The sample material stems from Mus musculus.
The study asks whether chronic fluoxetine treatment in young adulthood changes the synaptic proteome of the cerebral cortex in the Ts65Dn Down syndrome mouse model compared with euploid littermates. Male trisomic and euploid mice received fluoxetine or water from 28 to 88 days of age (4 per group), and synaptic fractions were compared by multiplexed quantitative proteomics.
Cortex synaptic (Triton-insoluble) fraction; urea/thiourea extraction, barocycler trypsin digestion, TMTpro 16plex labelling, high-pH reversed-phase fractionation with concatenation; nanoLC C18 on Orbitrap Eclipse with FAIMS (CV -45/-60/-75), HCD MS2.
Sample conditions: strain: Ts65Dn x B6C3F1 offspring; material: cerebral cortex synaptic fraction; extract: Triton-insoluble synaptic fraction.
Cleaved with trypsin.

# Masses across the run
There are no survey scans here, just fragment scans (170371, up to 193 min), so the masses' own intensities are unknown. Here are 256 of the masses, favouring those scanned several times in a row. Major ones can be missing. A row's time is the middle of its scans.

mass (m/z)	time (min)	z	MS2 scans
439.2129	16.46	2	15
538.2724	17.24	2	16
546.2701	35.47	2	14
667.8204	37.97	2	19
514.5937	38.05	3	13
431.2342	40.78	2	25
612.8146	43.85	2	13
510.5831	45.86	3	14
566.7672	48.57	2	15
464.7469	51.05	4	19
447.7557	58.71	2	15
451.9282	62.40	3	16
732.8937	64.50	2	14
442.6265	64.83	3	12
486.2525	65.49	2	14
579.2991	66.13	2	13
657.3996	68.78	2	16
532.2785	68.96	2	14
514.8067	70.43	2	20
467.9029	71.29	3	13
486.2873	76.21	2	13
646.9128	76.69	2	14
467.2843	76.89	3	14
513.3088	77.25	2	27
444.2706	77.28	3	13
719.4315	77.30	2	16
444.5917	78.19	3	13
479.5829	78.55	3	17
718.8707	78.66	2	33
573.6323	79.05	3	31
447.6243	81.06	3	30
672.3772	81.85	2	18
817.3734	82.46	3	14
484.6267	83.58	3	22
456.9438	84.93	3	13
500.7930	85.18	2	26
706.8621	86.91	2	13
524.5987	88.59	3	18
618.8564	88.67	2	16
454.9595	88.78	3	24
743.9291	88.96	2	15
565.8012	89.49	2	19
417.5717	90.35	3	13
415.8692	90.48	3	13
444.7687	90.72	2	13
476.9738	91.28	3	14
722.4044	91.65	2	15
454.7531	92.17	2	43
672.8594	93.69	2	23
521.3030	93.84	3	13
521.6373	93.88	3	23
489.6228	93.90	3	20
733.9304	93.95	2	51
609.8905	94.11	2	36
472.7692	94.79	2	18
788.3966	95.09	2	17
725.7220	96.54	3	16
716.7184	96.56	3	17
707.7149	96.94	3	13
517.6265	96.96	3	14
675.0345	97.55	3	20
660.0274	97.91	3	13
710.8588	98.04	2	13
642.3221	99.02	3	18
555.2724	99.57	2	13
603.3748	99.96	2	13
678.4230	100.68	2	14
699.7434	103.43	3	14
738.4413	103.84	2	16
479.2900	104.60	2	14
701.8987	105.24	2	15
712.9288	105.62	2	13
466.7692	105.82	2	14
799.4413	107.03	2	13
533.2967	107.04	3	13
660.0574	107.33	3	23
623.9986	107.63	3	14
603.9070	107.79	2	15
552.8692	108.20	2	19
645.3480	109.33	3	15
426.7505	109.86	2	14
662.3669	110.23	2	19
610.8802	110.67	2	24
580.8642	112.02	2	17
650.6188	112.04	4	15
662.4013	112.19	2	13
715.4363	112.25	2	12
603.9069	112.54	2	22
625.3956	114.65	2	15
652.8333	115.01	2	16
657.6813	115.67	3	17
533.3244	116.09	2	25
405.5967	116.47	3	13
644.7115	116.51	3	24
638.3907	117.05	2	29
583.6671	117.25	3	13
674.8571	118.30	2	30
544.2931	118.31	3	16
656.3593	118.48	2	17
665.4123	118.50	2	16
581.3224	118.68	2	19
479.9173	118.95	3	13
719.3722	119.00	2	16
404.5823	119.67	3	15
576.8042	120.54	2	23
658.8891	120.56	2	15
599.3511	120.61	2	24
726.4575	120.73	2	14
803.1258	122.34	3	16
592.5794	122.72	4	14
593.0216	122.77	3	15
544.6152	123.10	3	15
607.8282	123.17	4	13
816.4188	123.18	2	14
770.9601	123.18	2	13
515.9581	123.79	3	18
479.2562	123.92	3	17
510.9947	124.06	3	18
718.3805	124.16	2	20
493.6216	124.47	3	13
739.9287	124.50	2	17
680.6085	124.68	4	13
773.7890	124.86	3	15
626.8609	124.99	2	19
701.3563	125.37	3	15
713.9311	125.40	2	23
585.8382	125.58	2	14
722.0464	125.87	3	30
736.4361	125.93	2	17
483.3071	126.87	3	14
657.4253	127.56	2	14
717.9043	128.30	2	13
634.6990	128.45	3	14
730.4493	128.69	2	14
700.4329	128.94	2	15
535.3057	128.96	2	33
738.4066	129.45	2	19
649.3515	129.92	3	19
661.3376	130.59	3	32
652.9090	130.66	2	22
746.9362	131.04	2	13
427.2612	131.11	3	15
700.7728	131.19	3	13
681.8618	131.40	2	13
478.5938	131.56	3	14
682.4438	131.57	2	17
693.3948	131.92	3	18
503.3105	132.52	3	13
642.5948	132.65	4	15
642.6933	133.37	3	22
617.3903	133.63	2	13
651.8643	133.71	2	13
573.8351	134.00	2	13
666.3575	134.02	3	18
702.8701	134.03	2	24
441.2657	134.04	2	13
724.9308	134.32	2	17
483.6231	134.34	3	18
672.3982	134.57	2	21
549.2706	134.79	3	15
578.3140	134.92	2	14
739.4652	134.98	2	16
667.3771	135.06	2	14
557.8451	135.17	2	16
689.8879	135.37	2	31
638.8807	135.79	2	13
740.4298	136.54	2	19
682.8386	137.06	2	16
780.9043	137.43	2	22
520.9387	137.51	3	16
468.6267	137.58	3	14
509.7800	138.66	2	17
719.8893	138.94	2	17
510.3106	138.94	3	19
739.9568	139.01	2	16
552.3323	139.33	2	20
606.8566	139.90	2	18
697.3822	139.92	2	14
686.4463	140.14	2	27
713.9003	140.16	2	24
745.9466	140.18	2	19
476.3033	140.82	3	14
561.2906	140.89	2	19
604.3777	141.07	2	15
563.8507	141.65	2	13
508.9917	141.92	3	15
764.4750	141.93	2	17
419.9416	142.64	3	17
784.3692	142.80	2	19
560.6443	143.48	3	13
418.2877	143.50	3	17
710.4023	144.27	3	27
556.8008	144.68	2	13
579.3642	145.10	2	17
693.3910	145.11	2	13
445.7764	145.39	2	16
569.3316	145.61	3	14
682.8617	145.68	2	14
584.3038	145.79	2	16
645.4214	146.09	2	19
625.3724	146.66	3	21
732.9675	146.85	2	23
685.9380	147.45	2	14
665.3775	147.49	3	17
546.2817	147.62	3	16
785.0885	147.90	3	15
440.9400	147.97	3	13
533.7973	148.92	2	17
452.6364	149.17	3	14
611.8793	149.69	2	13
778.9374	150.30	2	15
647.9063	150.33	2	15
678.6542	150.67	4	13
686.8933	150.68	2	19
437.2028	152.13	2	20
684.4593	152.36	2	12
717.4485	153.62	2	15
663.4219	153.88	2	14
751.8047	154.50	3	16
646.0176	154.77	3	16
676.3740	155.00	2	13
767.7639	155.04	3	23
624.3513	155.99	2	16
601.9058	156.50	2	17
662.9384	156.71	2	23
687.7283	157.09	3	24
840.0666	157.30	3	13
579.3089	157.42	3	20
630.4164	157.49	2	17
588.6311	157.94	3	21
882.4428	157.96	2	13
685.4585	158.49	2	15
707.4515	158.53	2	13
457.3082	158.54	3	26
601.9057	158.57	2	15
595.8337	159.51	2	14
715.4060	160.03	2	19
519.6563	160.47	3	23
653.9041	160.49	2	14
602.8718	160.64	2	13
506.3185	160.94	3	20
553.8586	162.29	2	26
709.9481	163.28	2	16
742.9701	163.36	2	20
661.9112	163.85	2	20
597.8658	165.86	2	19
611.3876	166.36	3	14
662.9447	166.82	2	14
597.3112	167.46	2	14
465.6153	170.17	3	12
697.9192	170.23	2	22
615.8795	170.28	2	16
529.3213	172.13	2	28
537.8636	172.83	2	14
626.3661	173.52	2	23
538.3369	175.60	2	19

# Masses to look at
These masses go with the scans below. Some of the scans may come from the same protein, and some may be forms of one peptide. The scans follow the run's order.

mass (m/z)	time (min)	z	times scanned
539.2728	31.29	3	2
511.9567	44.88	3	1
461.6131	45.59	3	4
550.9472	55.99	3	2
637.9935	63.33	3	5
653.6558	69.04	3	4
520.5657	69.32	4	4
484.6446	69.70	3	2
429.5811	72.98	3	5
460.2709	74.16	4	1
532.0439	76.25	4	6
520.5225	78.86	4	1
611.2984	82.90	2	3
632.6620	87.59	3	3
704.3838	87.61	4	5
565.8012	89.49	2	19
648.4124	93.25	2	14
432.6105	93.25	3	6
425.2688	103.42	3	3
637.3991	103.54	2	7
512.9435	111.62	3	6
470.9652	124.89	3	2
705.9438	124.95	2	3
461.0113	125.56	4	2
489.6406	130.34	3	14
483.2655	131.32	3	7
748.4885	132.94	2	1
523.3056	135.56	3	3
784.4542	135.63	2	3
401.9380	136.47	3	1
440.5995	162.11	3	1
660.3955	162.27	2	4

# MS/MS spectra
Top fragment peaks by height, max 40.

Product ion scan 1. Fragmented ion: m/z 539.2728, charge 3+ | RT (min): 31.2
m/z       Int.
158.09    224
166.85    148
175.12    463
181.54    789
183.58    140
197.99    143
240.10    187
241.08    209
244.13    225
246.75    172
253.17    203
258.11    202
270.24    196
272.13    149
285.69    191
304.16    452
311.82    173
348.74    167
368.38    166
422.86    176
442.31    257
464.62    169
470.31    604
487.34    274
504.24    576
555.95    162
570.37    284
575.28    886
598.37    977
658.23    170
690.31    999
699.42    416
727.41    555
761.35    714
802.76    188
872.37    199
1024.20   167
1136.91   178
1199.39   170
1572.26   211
What it could be: {"IRSLQEQADAAEER": 0.99}
Fragment annotation: 158.09 y1-NH3 | 175.12 y1 | 240.10 int. QE-H2O | 253.17 b2-NH3 | 258.11 int. QE | 272.13 int. AAE | 304.16 y2 | 442.31 a4 | 470.31 b4 | 504.24 y4 | 570.37 a5 | 575.28 y5 | 598.37 b5 | 690.31 y6 | 699.42 a6 | 727.41 b6 | 761.35 y7 | 872.37 y8-NH3

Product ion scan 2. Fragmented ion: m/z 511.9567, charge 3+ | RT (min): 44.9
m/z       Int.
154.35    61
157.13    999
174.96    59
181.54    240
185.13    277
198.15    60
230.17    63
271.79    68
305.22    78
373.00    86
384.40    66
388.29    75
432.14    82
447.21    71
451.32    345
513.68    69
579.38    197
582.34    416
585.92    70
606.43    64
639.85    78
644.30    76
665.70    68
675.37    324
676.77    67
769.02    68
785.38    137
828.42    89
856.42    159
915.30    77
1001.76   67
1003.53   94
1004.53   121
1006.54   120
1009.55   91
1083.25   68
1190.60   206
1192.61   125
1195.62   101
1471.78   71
What it could be: {"ALADEREAVQK[+304.2071]": 0.99}
Fragment annotation: 157.13 a2 | 185.13 b2 | 305.22 cleaved tag | 451.32 y1 | 579.38 y2 | 582.34 y7²⁺ | 639.85 y8²⁺ | 675.37 y9²⁺ | 785.38 b7 | 828.42 a8 | 856.42 b8

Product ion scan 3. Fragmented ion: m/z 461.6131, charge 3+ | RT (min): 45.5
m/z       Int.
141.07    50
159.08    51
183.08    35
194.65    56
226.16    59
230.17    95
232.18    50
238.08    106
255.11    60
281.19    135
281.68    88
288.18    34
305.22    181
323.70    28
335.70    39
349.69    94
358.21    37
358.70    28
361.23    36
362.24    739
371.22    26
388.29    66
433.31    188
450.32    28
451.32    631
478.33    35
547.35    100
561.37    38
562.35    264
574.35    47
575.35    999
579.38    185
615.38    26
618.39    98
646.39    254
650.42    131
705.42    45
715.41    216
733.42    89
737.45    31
What it could be: {"[+304.2071]-GVNASAQK[+304.2071]": 0.99}
Fragment annotation: 141.07 int. AS-H2O | 159.08 int. AS | 226.16 y1²⁺ | 281.68 y2-NH3²⁺ | 305.22 cleaved tag | 362.24 b1 | 433.31 a2 | 451.32 y1 | 547.35 a3 | 561.37 y2-H2O | 562.35 y2-NH3 | 575.35 b3 | 579.38 y2 | 618.39 a4 | 646.39 b4 | 650.42 y3 | 705.42 a5 | 715.41 b5-H2O | 733.42 b5 | 737.45 y4

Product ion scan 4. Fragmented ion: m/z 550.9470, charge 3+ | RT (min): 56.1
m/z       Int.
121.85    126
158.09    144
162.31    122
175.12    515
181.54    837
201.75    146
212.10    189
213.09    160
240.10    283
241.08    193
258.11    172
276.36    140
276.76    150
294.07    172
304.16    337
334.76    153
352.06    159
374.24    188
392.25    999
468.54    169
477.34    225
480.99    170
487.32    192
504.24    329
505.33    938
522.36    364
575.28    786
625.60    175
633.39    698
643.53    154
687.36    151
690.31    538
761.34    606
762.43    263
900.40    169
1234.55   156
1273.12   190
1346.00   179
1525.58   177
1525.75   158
Relative to scan 1, the neutral mass is about 35.02 Da heavier. The peaks in common include that scan's y1, y2, y4, y5, y6 and y7. Shifted by that mass: scan 1's b4 to 505.33 (b2 here), b5 to 633.39 (b3 here), b6 to 762.43 (b4 here).
What it could be: {"[+304.2071]-SLQEQADAAEER": 0.99}
Fragment annotation: 158.09 y1-NH3 | 175.12 y1 | 240.10 int. QE-H2O | 258.11 int. QE | 304.16 y2 | 392.25 b1 | 477.34 a2 | 487.32 b2-H2O | 504.24 y4 | 505.33 b2 | 575.28 y5 | 633.39 b3 | 690.31 y6 | 761.34 y7 | 762.43 b4

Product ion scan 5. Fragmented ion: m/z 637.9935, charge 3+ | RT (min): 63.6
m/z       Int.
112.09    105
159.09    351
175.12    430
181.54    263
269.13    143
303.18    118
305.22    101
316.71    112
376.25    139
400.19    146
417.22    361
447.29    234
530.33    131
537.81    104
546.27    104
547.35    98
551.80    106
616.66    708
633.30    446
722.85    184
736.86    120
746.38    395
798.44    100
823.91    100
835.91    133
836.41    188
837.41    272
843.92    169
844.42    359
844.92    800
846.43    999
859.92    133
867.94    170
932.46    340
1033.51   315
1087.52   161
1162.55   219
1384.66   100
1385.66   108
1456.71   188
What it could be: {"[+304.2071]-AAM[+15.9949]RETWLSENQR": 0.99}
Fragment annotation: 112.09 imm(R-NH3) | 159.09 imm(W) | 175.12 y1 | 303.18 y2 | 305.22 cleaved tag | 376.25 b1 | 400.19 y3-NH3 | 417.22 y3 | 447.29 b2 | 530.33 b3-CH4SO | 546.27 y4 | 616.66 precursor-CH4SO³⁺ | 633.30 y5 | 746.38 y6 | 932.46 y7 | 1033.51 y8 | 1162.55 y9

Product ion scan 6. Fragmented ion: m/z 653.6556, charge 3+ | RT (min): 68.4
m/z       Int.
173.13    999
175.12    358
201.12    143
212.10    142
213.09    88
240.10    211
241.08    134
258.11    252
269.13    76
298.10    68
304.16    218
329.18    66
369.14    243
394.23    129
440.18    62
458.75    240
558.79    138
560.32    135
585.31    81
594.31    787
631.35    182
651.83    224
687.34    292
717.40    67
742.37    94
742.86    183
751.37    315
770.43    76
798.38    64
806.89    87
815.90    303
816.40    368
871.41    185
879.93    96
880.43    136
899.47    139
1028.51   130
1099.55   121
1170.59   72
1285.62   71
What it could be: {"SLQEQADAAEERAGSLQR": 0.99}
Fragment annotation: 173.13 a2 | 175.12 y1 | 201.12 b2 | 240.10 int. QE-H2O | 258.11 int. QE | 329.18 b3 | 394.23 y7²⁺ | 458.75 y8²⁺ | 558.79 y10²⁺ | 560.32 y5 | 585.31 y11-H2O²⁺ | 594.31 y11²⁺ | 631.35 y6 | 651.83 y12²⁺ | 687.34 y13²⁺ | 742.37 y14-H2O²⁺ | 742.86 y14-NH3²⁺ | 751.37 y14²⁺ | 770.43 y7-NH3 | 806.89 y15-H2O²⁺ | 815.90 y15²⁺ | 816.40 y15²⁺+i | 871.41 y16-NH3²⁺ | 879.93 y16²⁺ | 880.43 y16²⁺+i | 899.47 y8-NH3 | 1028.51 y9-NH3 | 1099.55 y10-NH3 | 1170.59 y11-NH3 | 1285.62 y12-NH3

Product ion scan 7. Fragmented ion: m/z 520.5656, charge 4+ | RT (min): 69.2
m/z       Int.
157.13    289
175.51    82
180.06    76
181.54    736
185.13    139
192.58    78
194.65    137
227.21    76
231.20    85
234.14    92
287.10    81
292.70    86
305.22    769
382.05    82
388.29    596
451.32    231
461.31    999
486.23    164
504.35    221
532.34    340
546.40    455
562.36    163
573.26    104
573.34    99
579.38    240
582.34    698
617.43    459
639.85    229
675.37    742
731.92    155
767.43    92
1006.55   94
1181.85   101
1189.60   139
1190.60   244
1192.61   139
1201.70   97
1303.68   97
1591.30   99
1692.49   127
Compared with scan 2, the neutral mass is about 545.39 Da heavier. Shared peaks include that scan's y1, y2, y7²⁺, y8²⁺ and y9²⁺.
What it could be: {"IK[+304.2071]ALADEREAVQK[+304.2071]": 0.99}
Fragment annotation: 305.22 cleaved tag | 451.32 y1 | 486.23 int. EREA | 546.40 b2 | 562.36 y2-NH3 | 573.34 y7-H2O²⁺ | 579.38 y2 | 582.34 y7²⁺ | 617.43 b3 | 639.85 y8²⁺ | 675.37 y9²⁺ | 731.92 y10²⁺ | 767.43 y11²⁺

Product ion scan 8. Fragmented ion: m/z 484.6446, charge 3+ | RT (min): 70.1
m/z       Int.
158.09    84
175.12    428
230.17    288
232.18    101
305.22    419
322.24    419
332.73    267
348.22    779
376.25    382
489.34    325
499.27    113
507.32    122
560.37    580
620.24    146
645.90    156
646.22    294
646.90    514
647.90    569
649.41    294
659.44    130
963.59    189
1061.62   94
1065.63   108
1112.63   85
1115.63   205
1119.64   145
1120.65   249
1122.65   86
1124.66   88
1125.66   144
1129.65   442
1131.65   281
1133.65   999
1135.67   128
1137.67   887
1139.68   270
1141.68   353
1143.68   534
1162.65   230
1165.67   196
What it could be: {"[+304.2071]-ALAVEGK[+304.2071]R": 0.99}
Fragment annotation: 158.09 y1-NH3 | 175.12 y1 | 305.22 cleaved tag | 332.73 y3²⁺ | 376.25 b1 | 489.34 b2 | 560.37 b3 | 659.44 b4 | 963.59 y6

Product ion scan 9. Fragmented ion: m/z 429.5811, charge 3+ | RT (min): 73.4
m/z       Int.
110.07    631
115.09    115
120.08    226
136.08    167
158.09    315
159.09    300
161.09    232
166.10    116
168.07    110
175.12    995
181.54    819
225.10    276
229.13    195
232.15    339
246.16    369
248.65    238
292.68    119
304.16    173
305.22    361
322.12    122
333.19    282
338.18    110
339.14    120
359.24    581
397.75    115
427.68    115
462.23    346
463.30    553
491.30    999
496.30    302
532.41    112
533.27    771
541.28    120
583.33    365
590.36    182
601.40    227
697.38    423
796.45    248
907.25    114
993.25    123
What it could be: {"[+304.2071]-WVNSHLAR": 0.99}
Fragment annotation: 110.07 imm(H) | 158.09 y1-NH3 | 159.09 imm(W) | 175.12 y1 | 225.10 int. SH | 229.13 y2-NH3 | 246.16 y2 | 248.65 y4²⁺ | 305.22 cleaved tag | 338.18 int. SHL | 339.14 int. NSH | 359.24 y3 | 463.30 a1 | 491.30 b1 | 496.30 y4 | 583.33 y5 | 590.36 b2 | 697.38 y6 | 796.45 y7

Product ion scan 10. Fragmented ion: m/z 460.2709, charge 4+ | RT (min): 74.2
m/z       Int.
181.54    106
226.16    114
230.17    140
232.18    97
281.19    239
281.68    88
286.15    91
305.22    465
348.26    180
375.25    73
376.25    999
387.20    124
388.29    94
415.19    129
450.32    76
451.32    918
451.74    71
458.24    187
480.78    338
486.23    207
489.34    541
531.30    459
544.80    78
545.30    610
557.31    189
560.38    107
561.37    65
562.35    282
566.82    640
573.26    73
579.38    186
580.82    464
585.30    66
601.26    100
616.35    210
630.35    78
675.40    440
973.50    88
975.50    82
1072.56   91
Relative to scan 2, the neutral mass is about 304.21 Da heavier. The peaks in common include that scan's y1 and y2. Shifted by that mass: scan 2's b2 to 489.34.
What it could be: {"[+304.2071]-ALADEREAVQK[+304.2071]": 0.99}
Fragment annotation: 226.16 y1²⁺ | 281.68 y2-NH3²⁺ | 286.15 int. ER | 305.22 cleaved tag | 348.26 a1 | 375.25 y4²⁺ | 376.25 b1 | 415.19 int. ERE | 451.32 y1 | 480.78 b6²⁺ | 486.23 int. EREA | 489.34 b2 | 545.30 b7²⁺ | 560.38 b3 | 561.37 y2-H2O | 562.35 y2-NH3 | 579.38 y2 | 580.82 b8²⁺ | 630.35 b9²⁺ | 675.40 b4 | 1072.56 b7-NH3

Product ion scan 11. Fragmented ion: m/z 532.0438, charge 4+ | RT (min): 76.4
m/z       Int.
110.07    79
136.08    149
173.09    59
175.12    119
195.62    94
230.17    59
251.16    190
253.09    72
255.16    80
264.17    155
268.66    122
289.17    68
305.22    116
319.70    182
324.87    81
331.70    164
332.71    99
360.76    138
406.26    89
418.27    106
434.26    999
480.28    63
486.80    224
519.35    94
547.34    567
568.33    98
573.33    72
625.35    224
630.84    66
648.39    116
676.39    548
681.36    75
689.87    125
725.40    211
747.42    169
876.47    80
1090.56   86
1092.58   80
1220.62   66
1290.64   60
What it could be: {"[+304.2071]-ELEAENYHDIK[+304.2071]R": 0.99}
Fragment annotation: 110.07 imm(H) | 136.08 imm(Y) | 175.12 y1 | 253.09 int. HD | 305.22 cleaved tag | 324.87 y5³⁺ | 360.76 y3²⁺ | 406.26 a1 | 418.27 y4²⁺ | 434.26 b1 | 486.80 y5²⁺ | 519.35 a2 | 547.34 b2 | 568.33 y6²⁺ | 625.35 y7²⁺ | 648.39 a3 | 676.39 b3 | 681.36 y8-NH3²⁺ | 689.87 y8²⁺ | 725.40 y9²⁺ | 747.42 b4 | 876.47 b5 | 1290.64 b8

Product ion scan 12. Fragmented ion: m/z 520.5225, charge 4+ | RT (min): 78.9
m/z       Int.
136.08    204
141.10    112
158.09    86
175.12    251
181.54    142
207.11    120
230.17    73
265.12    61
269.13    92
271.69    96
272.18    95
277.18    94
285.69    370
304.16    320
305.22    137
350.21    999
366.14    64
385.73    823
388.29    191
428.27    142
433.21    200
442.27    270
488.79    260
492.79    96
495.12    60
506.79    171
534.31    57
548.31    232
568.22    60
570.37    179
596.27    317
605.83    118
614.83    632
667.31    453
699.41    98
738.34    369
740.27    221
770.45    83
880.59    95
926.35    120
What it could be: {"[+304.2071]-KHEAIETDIAAYEER": 0.55, "K[+304.2071]HEAIETDIAAYEER": 0.40}
The fragments leave the site open.
Fragment annotation, taking the likeliest candidate: 136.08 imm(Y) | 158.09 y1-NH3 | 175.12 y1 | 277.18 b2-NH3²⁺ | 285.69 b2²⁺ | 304.16 y2 | 305.22 cleaved tag | 350.21 b3²⁺ | 385.73 b4²⁺ | 433.21 y3 | 442.27 b5²⁺ | 506.79 b6²⁺ | 548.31 b7-H2O²⁺ | 570.37 b2 | 596.27 y4 | 605.83 b8-H2O²⁺ | 614.83 b8²⁺ | 667.31 y5 | 699.41 b3 | 738.34 y6 | 770.45 b4

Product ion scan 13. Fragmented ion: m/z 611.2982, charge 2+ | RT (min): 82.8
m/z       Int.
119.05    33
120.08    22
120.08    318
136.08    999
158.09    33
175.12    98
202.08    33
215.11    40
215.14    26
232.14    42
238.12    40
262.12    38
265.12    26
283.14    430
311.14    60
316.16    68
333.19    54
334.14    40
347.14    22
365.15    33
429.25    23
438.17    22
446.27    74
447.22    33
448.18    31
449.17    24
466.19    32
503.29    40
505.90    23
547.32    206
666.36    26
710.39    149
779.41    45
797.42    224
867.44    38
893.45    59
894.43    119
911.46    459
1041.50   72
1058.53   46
What it could be: unknown

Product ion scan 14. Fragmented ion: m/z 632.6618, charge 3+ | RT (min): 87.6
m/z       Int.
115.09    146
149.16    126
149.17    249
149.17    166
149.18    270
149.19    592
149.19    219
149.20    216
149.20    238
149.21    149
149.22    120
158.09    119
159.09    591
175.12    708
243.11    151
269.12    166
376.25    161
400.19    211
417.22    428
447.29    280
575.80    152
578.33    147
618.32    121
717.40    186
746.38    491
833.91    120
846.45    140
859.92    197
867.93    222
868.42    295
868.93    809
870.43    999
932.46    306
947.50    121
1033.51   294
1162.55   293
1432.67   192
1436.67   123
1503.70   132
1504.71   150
Relative to scan 5, this peptide measures about 16.00 Da lighter. Recurring here: scan 5's b1, b2, y1, y3, y6, y7, y8 and y9.
What it could be: {"[+304.2071]-AAMRETWLSENQR": 0.99}
Fragment annotation: 158.09 y1-NH3 | 159.09 imm(W) | 175.12 y1 | 243.11 int. NQ | 376.25 b1 | 400.19 y3-NH3 | 417.22 y3 | 447.29 b2 | 575.80 b7²⁺ | 578.33 b3 | 717.40 b4-NH3 | 746.38 y6 | 846.45 b5-NH3 | 932.46 y7 | 947.50 b6-NH3 | 1033.51 y8 | 1162.55 y9 | 1432.67 y11-NH3 | 1503.70 y12-NH3 | 1504.71 y12-NH3+i

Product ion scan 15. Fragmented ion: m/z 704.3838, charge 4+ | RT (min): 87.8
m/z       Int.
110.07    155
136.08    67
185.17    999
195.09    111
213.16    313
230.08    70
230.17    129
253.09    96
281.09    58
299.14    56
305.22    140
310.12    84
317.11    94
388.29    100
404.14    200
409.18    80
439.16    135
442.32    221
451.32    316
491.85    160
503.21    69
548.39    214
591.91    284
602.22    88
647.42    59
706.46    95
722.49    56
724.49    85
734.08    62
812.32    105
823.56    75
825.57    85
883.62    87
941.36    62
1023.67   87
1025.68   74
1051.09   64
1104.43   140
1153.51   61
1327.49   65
What it could be: {"IVSSNDVGHDEYSTQSLVK[+304.2071]K[+304.2071]": 0.90}
Fragment annotation: 110.07 imm(H) | 136.08 imm(Y) | 185.17 a2 | 195.09 int. GH | 213.16 b2 | 230.08 int. ND | 253.09 int. HD | 305.22 cleaved tag | 310.12 int. GHD | 317.11 int. SND | 404.14 int. SSND | 409.18 int. DVGH | 439.16 int. GHDE | 442.32 y2²⁺ | 451.32 y1 | 491.85 y3²⁺ | 548.39 y4²⁺ | 591.91 y5²⁺ | 647.42 y6-NH3²⁺ | 706.46 y7²⁺ | 883.62 y2 | 1153.51 b11

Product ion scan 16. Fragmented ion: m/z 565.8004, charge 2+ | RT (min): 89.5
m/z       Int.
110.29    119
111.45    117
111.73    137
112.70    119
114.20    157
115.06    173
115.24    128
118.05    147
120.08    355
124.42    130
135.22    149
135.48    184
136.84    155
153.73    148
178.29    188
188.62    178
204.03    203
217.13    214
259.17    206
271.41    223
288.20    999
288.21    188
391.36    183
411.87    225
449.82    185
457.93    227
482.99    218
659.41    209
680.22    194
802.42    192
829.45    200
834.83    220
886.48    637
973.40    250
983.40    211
What it could be: none found

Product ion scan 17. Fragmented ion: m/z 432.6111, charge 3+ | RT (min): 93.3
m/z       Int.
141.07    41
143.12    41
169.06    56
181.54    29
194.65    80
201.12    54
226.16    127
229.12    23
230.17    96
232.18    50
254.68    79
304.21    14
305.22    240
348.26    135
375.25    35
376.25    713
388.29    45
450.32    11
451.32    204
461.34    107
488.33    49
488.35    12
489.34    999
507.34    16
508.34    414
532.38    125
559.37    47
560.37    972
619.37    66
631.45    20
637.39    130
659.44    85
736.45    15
Against scan 8, this peptide measures about 156.10 Da lighter. Shared peaks include that scan's b1, b2, b3 and b4. Shifted by that mass, divided by the ion's charge: that scan's y3²⁺ to 254.68 (y2²⁺ here).
What it could be: {"[+304.2071]-ALAVEGK[+304.2071]": 0.99}
Fragment annotation: 201.12 int. VE-CO | 226.16 y1²⁺ | 229.12 int. VE | 254.68 y2²⁺ | 305.22 cleaved tag | 348.26 a1 | 376.25 b1 | 451.32 y1 | 461.34 a2 | 489.34 b2 | 508.34 y2 | 532.38 a3 | 560.37 b3 | 619.37 y3-H2O | 631.45 a4 | 637.39 y3 | 659.44 b4 | 736.45 y4

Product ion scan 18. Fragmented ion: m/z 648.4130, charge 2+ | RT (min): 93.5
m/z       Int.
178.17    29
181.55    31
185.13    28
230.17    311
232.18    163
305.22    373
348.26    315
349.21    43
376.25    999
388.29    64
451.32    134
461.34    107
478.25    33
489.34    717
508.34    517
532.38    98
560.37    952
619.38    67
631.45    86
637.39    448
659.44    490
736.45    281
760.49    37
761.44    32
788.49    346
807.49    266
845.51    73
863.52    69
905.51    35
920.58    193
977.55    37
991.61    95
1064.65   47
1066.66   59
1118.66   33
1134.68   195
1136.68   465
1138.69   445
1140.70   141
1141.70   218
Same neutral mass as scan 17, at another charge and at about the same time. Shared peaks include that scan's b1, b2, b3, b4, y1, y2, y3 and y4.
What it could be: {"[+304.2071]-ALAVEGK[+304.2071]": 0.99}
Fragment annotation: 185.13 int. LA | 305.22 cleaved tag | 348.26 a1 | 376.25 b1 | 451.32 y1 | 461.34 a2 | 489.34 b2 | 508.34 y2 | 532.38 a3 | 560.37 b3 | 619.38 y3-H2O | 631.45 a4 | 637.39 y3 | 659.44 b4 | 736.45 y4 | 760.49 a5 | 788.49 b5 | 807.49 y5 | 845.51 b6 | 920.58 y6

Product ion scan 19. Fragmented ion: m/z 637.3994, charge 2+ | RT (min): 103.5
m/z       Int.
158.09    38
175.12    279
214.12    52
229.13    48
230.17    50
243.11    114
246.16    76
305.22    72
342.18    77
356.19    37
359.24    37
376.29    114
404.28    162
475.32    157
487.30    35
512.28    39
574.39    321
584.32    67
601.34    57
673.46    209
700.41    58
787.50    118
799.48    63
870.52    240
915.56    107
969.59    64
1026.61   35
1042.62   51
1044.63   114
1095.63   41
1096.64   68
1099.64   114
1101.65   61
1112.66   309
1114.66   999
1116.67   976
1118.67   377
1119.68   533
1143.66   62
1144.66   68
What it could be: {"[+304.2071]-VAVVNQIAR": 0.99}
Fragment annotation: 158.09 y1-NH3 | 175.12 y1 | 229.13 y2-NH3 | 246.16 y2 | 305.22 cleaved tag | 342.18 int. VNQ | 356.19 int. NQI | 359.24 y3 | 376.29 a1 | 404.28 b1 | 475.32 b2 | 487.30 y4 | 574.39 b3 | 584.32 y5-NH3 | 601.34 y5 | 673.46 b4 | 700.41 y6 | 787.50 b5 | 799.48 y7 | 870.52 y8 | 915.56 b6

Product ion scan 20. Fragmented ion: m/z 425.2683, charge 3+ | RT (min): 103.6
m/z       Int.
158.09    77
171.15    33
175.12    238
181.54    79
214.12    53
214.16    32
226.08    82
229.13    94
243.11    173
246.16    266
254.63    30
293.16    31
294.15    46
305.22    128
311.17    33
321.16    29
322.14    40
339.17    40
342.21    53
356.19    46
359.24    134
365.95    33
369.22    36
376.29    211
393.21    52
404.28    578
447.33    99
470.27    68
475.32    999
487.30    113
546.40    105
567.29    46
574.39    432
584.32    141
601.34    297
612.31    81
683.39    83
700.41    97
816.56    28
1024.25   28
The same neutral mass as scan 19, in a different charge state and at about the same time. Recurring here: that scan's b2, b3, y1, y2, y3, y4, y5 and y6.
What it could be: {"[+304.2071]-VAVVNQIAR": 0.99}
Fragment annotation: 158.09 y1-NH3 | 175.12 y1 | 214.12 int. VN | 229.13 y2-NH3 | 243.11 int. NQ | 246.16 y2 | 305.22 cleaved tag | 342.21 y3-NH3 | 356.19 int. NQI | 359.24 y3 | 376.29 a1 | 404.28 b1 | 447.33 a2 | 470.27 y4-NH3 | 475.32 b2 | 487.30 y4 | 546.40 a3 | 574.39 b3 | 584.32 y5-NH3 | 601.34 y5 | 683.39 y6-NH3 | 700.41 y6

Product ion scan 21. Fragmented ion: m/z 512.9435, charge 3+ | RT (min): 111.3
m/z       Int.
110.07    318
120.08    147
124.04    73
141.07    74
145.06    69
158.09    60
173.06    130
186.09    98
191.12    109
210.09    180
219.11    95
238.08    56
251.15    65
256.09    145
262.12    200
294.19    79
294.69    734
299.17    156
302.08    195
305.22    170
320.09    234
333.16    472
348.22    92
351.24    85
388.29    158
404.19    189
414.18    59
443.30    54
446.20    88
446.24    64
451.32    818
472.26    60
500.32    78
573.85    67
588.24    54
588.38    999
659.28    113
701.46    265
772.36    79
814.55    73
What it could be: {"DGM[+15.9949]AFNALIHK[+304.2071]": 0.99}
Fragment annotation: 110.07 imm(H) | 120.08 imm(F) | 145.06 a2 | 158.09 int. NA-CO | 173.06 b2 | 186.09 int. NA | 191.12 int. AF-CO | 219.11 int. AF | 251.15 int. IH | 256.09 b3-CH4SO | 262.12 int. FN | 294.69 y2²⁺ | 299.17 int. NAL | 302.08 b3-H2O | 305.22 cleaved tag | 320.09 b3 | 333.16 int. AFN | 351.24 y3²⁺ | 404.19 int. AFNA | 443.30 y5²⁺ | 446.24 int. FNAL | 451.32 y1 | 500.32 y6²⁺ | 573.85 y7²⁺ | 588.24 b6-CH4SO | 588.38 y2 | 659.28 b7-CH4SO | 701.46 y3 | 772.36 b8-CH4SO | 814.55 y4

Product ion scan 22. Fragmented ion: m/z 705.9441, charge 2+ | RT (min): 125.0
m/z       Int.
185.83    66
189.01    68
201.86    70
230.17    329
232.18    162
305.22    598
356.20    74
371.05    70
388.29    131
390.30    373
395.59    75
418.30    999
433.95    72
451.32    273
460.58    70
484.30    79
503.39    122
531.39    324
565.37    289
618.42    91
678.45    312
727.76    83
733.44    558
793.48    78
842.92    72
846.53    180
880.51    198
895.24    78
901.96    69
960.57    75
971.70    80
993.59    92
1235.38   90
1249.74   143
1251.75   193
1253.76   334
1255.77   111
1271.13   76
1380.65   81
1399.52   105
What it could be: {"[+304.2071]-LISDINK[+304.2071]": 0.98}
Fragment annotation: 305.22 cleaved tag | 390.30 a1 | 418.30 b1 | 451.32 y1 | 503.39 a2 | 531.39 b2 | 565.37 y2 | 618.42 b3 | 678.45 y3 | 733.44 b4 | 793.48 y4 | 846.53 b5 | 880.51 y5 | 960.57 b6 | 993.59 y6

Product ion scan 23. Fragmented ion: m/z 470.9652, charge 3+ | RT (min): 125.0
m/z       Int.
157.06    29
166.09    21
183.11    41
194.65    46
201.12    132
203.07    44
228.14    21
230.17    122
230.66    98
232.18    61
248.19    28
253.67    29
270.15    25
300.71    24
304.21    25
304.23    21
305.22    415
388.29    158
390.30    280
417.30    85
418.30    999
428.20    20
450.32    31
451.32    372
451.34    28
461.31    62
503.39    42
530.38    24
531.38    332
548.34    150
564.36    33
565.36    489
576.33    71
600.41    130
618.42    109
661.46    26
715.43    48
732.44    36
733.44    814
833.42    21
The same neutral mass as scan 22, at another charge and at about the same time. Recurring here: scan 22's b1, b2, b3, b4, y1 and y2.
What it could be: {"[+304.2071]-LISDINK[+304.2071]": 0.95}
Fragment annotation: 183.11 int. IS-H2O | 201.12 int. IS | 203.07 int. SD | 228.14 int. IN | 305.22 cleaved tag | 390.30 a1 | 418.30 b1 | 451.32 y1 | 503.39 a2 | 531.38 b2 | 548.34 y2-NH3 | 565.36 y2 | 600.41 b3-H2O | 618.42 b3 | 715.43 b4-H2O | 733.44 b4

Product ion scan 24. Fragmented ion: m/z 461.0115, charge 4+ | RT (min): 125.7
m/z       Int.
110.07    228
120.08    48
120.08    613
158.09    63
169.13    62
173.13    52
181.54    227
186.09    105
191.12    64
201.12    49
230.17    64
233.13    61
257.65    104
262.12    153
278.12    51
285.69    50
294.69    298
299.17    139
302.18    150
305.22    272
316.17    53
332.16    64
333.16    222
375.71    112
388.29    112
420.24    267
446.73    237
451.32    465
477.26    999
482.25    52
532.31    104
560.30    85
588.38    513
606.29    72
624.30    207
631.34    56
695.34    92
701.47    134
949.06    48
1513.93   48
Relative to scan 21, this peptide measures about 304.21 Da heavier. Shared peaks include that scan's y1, y2, y2²⁺ and y3. Moved by the same mass: scan 21's b2 to 477.26, b3 to 624.30.
What it could be: {"[+304.2071]-DGM[+15.9949]AFNALIHK[+304.2071]": 0.99}
Fragment annotation: 110.07 imm(H) | 120.08 imm(F) | 158.09 int. NA-CO | 186.09 int. NA | 262.12 int. FN | 294.69 y2²⁺ | 299.17 int. NAL | 305.22 cleaved tag | 333.16 int. AFN | 420.24 b1 | 451.32 y1 | 477.26 b2 | 560.30 b3-CH4SO | 588.38 y2 | 606.29 b3-H2O | 624.30 b3 | 631.34 b4-CH4SO | 695.34 b4 | 701.47 y3

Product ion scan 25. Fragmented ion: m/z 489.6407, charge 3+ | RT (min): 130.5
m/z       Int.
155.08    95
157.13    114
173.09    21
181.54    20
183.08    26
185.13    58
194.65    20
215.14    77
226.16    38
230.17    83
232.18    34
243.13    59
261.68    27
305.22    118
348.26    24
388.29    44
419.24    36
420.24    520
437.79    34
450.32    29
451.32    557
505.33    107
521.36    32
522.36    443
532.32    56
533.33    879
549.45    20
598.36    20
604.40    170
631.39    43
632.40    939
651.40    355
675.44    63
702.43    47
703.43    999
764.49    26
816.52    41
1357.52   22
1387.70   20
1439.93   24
What it could be: {"[+304.2071]-DLVAIEAK[+304.2071]": 0.99}
Fragment annotation: 157.13 int. AI-CO | 185.13 int. AI | 215.14 int. IE-CO | 226.16 y1²⁺ | 243.13 int. IE | 261.68 y2²⁺ | 305.22 cleaved tag | 420.24 b1 | 451.32 y1 | 505.33 a2 | 522.36 y2 | 533.33 b2 | 604.40 a3 | 632.40 b3 | 651.40 y3 | 675.44 a4 | 703.43 b4 | 764.49 y4 | 816.52 b5

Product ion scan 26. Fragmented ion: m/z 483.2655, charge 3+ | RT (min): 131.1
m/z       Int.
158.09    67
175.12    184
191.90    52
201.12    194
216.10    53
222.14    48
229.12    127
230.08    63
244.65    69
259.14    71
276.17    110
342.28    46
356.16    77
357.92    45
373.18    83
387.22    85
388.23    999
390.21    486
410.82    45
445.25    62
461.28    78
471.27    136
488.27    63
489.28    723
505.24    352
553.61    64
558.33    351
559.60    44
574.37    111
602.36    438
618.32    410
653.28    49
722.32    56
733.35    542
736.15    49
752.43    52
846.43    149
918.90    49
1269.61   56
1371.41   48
What it could be: unidentified

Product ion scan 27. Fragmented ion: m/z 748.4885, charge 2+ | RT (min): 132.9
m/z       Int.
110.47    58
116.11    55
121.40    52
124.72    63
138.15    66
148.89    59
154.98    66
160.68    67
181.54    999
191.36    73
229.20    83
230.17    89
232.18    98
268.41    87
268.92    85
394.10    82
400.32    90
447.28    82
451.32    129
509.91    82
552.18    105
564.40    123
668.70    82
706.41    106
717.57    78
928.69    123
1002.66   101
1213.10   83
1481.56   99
What it could be: {"[+42.0106]-SGK[+304.2071]SLLLK[+304.2071]": 0.80, "anything else": 0.20}
Fragment annotation: 451.32 y1 | 564.40 y2 | 706.41 b4

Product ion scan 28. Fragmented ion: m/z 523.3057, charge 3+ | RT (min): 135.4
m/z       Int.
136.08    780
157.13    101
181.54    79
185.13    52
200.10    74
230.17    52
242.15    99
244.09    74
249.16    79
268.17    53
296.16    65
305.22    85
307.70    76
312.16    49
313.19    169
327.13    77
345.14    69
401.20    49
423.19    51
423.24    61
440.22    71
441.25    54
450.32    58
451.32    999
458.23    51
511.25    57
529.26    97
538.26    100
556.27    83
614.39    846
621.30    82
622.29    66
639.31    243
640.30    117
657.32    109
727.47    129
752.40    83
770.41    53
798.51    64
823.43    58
What it could be: {"QALQDTLALYK[+304.2071]": 0.99}
Fragment annotation: 136.08 imm(Y) | 157.13 int. AL-CO | 185.13 int. AL | 200.10 b2 | 242.15 int. LQ | 244.09 int. QD | 296.16 b3-NH3 | 305.22 cleaved tag | 307.70 y2²⁺ | 313.19 b3 | 327.13 int. QDT-H2O | 345.14 int. QDT | 401.20 int. DTLA | 423.24 b4-H2O | 441.25 b4 | 451.32 y1 | 458.23 int. LQDT | 538.26 b5-H2O | 556.27 b5 | 614.39 y2 | 639.31 b6-H2O | 640.30 b6-NH3 | 657.32 b6 | 727.47 y3 | 752.40 b7-H2O | 770.41 b7 | 798.51 y4 | 823.43 b8-H2O

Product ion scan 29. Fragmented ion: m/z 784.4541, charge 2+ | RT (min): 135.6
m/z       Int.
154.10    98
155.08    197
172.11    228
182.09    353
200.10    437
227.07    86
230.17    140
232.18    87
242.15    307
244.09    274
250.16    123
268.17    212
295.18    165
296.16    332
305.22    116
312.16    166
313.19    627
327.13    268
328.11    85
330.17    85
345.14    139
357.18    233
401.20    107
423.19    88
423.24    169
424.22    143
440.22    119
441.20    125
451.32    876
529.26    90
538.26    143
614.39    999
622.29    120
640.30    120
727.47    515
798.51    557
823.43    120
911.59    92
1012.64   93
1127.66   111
The same neutral mass as scan 28, at another charge and at about the same time. Shared peaks include scan 28's b2, b3, y1, y2, y3 and y4.
What it could be: {"QALQDTLALYK[+304.2071]": 0.99}
Fragment annotation: 172.11 a2 | 182.09 b2-H2O | 200.10 b2 | 242.15 int. LQ | 244.09 int. QD | 295.18 b3-H2O | 296.16 b3-NH3 | 305.22 cleaved tag | 312.16 int. DTL-H2O | 313.19 b3 | 327.13 int. QDT-H2O | 330.17 int. DTL | 345.14 int. QDT | 357.18 int. LQD | 401.20 int. DTLA | 423.24 b4-H2O | 424.22 b4-NH3 | 451.32 y1 | 538.26 b5-H2O | 614.39 y2 | 640.30 b6-NH3 | 727.47 y3 | 798.51 y4 | 823.43 b8-H2O | 911.59 y5 | 1012.64 y6 | 1127.66 y7

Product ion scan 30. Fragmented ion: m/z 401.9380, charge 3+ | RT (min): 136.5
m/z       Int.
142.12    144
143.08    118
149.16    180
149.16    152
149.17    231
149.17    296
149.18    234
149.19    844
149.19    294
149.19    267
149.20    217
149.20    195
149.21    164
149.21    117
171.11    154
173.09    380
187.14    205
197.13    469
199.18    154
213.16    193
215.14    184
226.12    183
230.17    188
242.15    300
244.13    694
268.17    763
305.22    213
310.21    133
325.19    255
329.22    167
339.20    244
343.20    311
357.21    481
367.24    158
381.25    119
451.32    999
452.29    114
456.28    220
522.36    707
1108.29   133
What it could be: not identified

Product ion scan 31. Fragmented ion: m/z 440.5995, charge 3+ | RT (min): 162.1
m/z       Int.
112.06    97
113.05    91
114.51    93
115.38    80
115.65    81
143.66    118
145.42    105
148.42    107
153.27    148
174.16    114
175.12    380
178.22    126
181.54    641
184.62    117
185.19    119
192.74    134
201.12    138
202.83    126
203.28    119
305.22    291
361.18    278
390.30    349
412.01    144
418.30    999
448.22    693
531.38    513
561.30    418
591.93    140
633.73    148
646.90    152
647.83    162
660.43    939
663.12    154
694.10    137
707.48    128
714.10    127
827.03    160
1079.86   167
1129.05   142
What it could be: {"[+304.2071]-LLEVLSGER": 0.50, "[+304.2071]-LLEVISGER": 0.50}
Leucine and isoleucine cannot be told apart here.
Fragment annotation, taking the likeliest candidate: 175.12 y1 | 201.12 int. LS | 305.22 cleaved tag | 361.18 y3 | 390.30 a1 | 418.30 b1 | 448.22 y4 | 531.38 b2 | 561.30 y5 | 660.43 b3

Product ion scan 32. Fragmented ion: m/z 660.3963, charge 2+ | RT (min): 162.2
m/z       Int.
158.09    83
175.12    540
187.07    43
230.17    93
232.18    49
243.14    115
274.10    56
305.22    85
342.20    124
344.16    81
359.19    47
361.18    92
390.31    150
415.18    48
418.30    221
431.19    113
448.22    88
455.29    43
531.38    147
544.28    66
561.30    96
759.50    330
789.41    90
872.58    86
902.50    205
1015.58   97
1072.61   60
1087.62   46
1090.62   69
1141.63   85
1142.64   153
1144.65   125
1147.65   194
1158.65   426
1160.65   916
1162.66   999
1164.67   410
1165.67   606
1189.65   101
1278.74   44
What it could be: {"[+304.2071]-LLEVLSGER": 0.50, "[+304.2071]-LLEVISGER": 0.50}
Leucine and isoleucine cannot be told apart here.
Fragment annotation, taking the likeliest candidate: 158.09 y1-NH3 | 175.12 y1 | 274.10 int. SGE | 305.22 cleaved tag | 342.20 int. LEV | 344.16 y3-NH3 | 361.18 y3 | 390.31 a1 | 418.30 b1 | 431.19 y4-NH3 | 448.22 y4 | 455.29 int. LEVL | 531.38 b2 | 544.28 y5-NH3 | 561.30 y5 | 759.50 b4 | 789.41 y7 | 872.58 b5 | 902.50 y8

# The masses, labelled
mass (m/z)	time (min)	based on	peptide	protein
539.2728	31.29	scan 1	IRSLQEQADAAEER	Tpm1
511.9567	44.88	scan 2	ALADEREAVQK[+304.2071]	Sptbn1
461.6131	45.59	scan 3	[+304.2071]-GVNASAQK[+304.2071]	Sptbn1
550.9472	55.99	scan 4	[+304.2071]-SLQEQADAAEER	Tpm1
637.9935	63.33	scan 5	[+304.2071]-AAM[+15.9949]RETWLSENQR	Sptbn1
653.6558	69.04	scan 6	SLQEQADAAEERAGSLQR	Tpm1
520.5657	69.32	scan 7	IK[+304.2071]ALADEREAVQK[+304.2071]	Sptbn1
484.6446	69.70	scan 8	[+304.2071]-ALAVEGK[+304.2071]R	Sptbn1
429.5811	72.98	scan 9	[+304.2071]-WVNSHLAR	Sptbn1 (or a close relative)
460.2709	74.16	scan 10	[+304.2071]-ALADEREAVQK[+304.2071]	Sptbn1
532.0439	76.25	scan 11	[+304.2071]-ELEAENYHDIK[+304.2071]R	Sptbn1
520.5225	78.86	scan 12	[+304.2071]-KHEAIETDIAAYEER (site uncertain)	Sptbn1
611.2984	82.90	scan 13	unknown	-
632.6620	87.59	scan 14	[+304.2071]-AAMRETWLSENQR	Sptbn1
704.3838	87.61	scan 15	IVSSNDVGHDEYSTQSLVK[+304.2071]K[+304.2071]	Sptbn1
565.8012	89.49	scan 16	unknown	-
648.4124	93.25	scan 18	[+304.2071]-ALAVEGK[+304.2071]	Sptbn1
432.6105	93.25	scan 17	[+304.2071]-ALAVEGK[+304.2071]	Sptbn1
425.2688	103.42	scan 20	[+304.2071]-VAVVNQIAR	Sptbn1
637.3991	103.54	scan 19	[+304.2071]-VAVVNQIAR	Sptbn1
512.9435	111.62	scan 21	DGM[+15.9949]AFNALIHK[+304.2071]	Sptbn1
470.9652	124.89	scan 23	[+304.2071]-LISDINK[+304.2071]	Sptbn1 (or a close relative)
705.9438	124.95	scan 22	[+304.2071]-LISDINK[+304.2071]	Sptbn1 (or a close relative)
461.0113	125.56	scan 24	[+304.2071]-DGM[+15.9949]AFNALIHK[+304.2071]	Sptbn1
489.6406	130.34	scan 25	[+304.2071]-DLVAIEAK[+304.2071]	Sptbn1
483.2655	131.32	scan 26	unknown	-
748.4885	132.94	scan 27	[+42.0106]-SGK[+304.2071]SLLLK[+304.2071] (uncertain)	Rab9b, if the peptide is right
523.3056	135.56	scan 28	QALQDTLALYK[+304.2071]	Sptbn1
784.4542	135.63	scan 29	QALQDTLALYK[+304.2071]	Sptbn1
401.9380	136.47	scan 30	unknown	-
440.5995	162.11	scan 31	[+304.2071]-LLEVLSGER (I or L uncertain)	Sptbn1 (or a close relative)
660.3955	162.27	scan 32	[+304.2071]-LLEVLSGER (I or L uncertain)	Sptbn1 (or a close relative)

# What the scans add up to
- Scans 1, 4 and 6: 3 peptides of Tropomyosin 1, alpha (Tpm1, E9Q455). These scans cover residues 14-33 of its 251 residues.
- Scans 2, 3, 5, 7, 8, 9, 10, 11, 12, 14, 15, 17, 18, 19, 20, 21, 22, 23, 24, 25, 28, 29, 31 and 32: 16 peptides of Spectrin beta chain, non-erythrocytic 1 (Sptbn1, Q62261). These scans cover residues 45-57, 63-70, 91-99, 204-214, 282-289, 388-394, 431-443, 463-477, 487-498, 586-593, 766-785, 843-853, 905-913 and 1004-1011 of its 2363 residues. 3 of the peptides could also come from a close relative.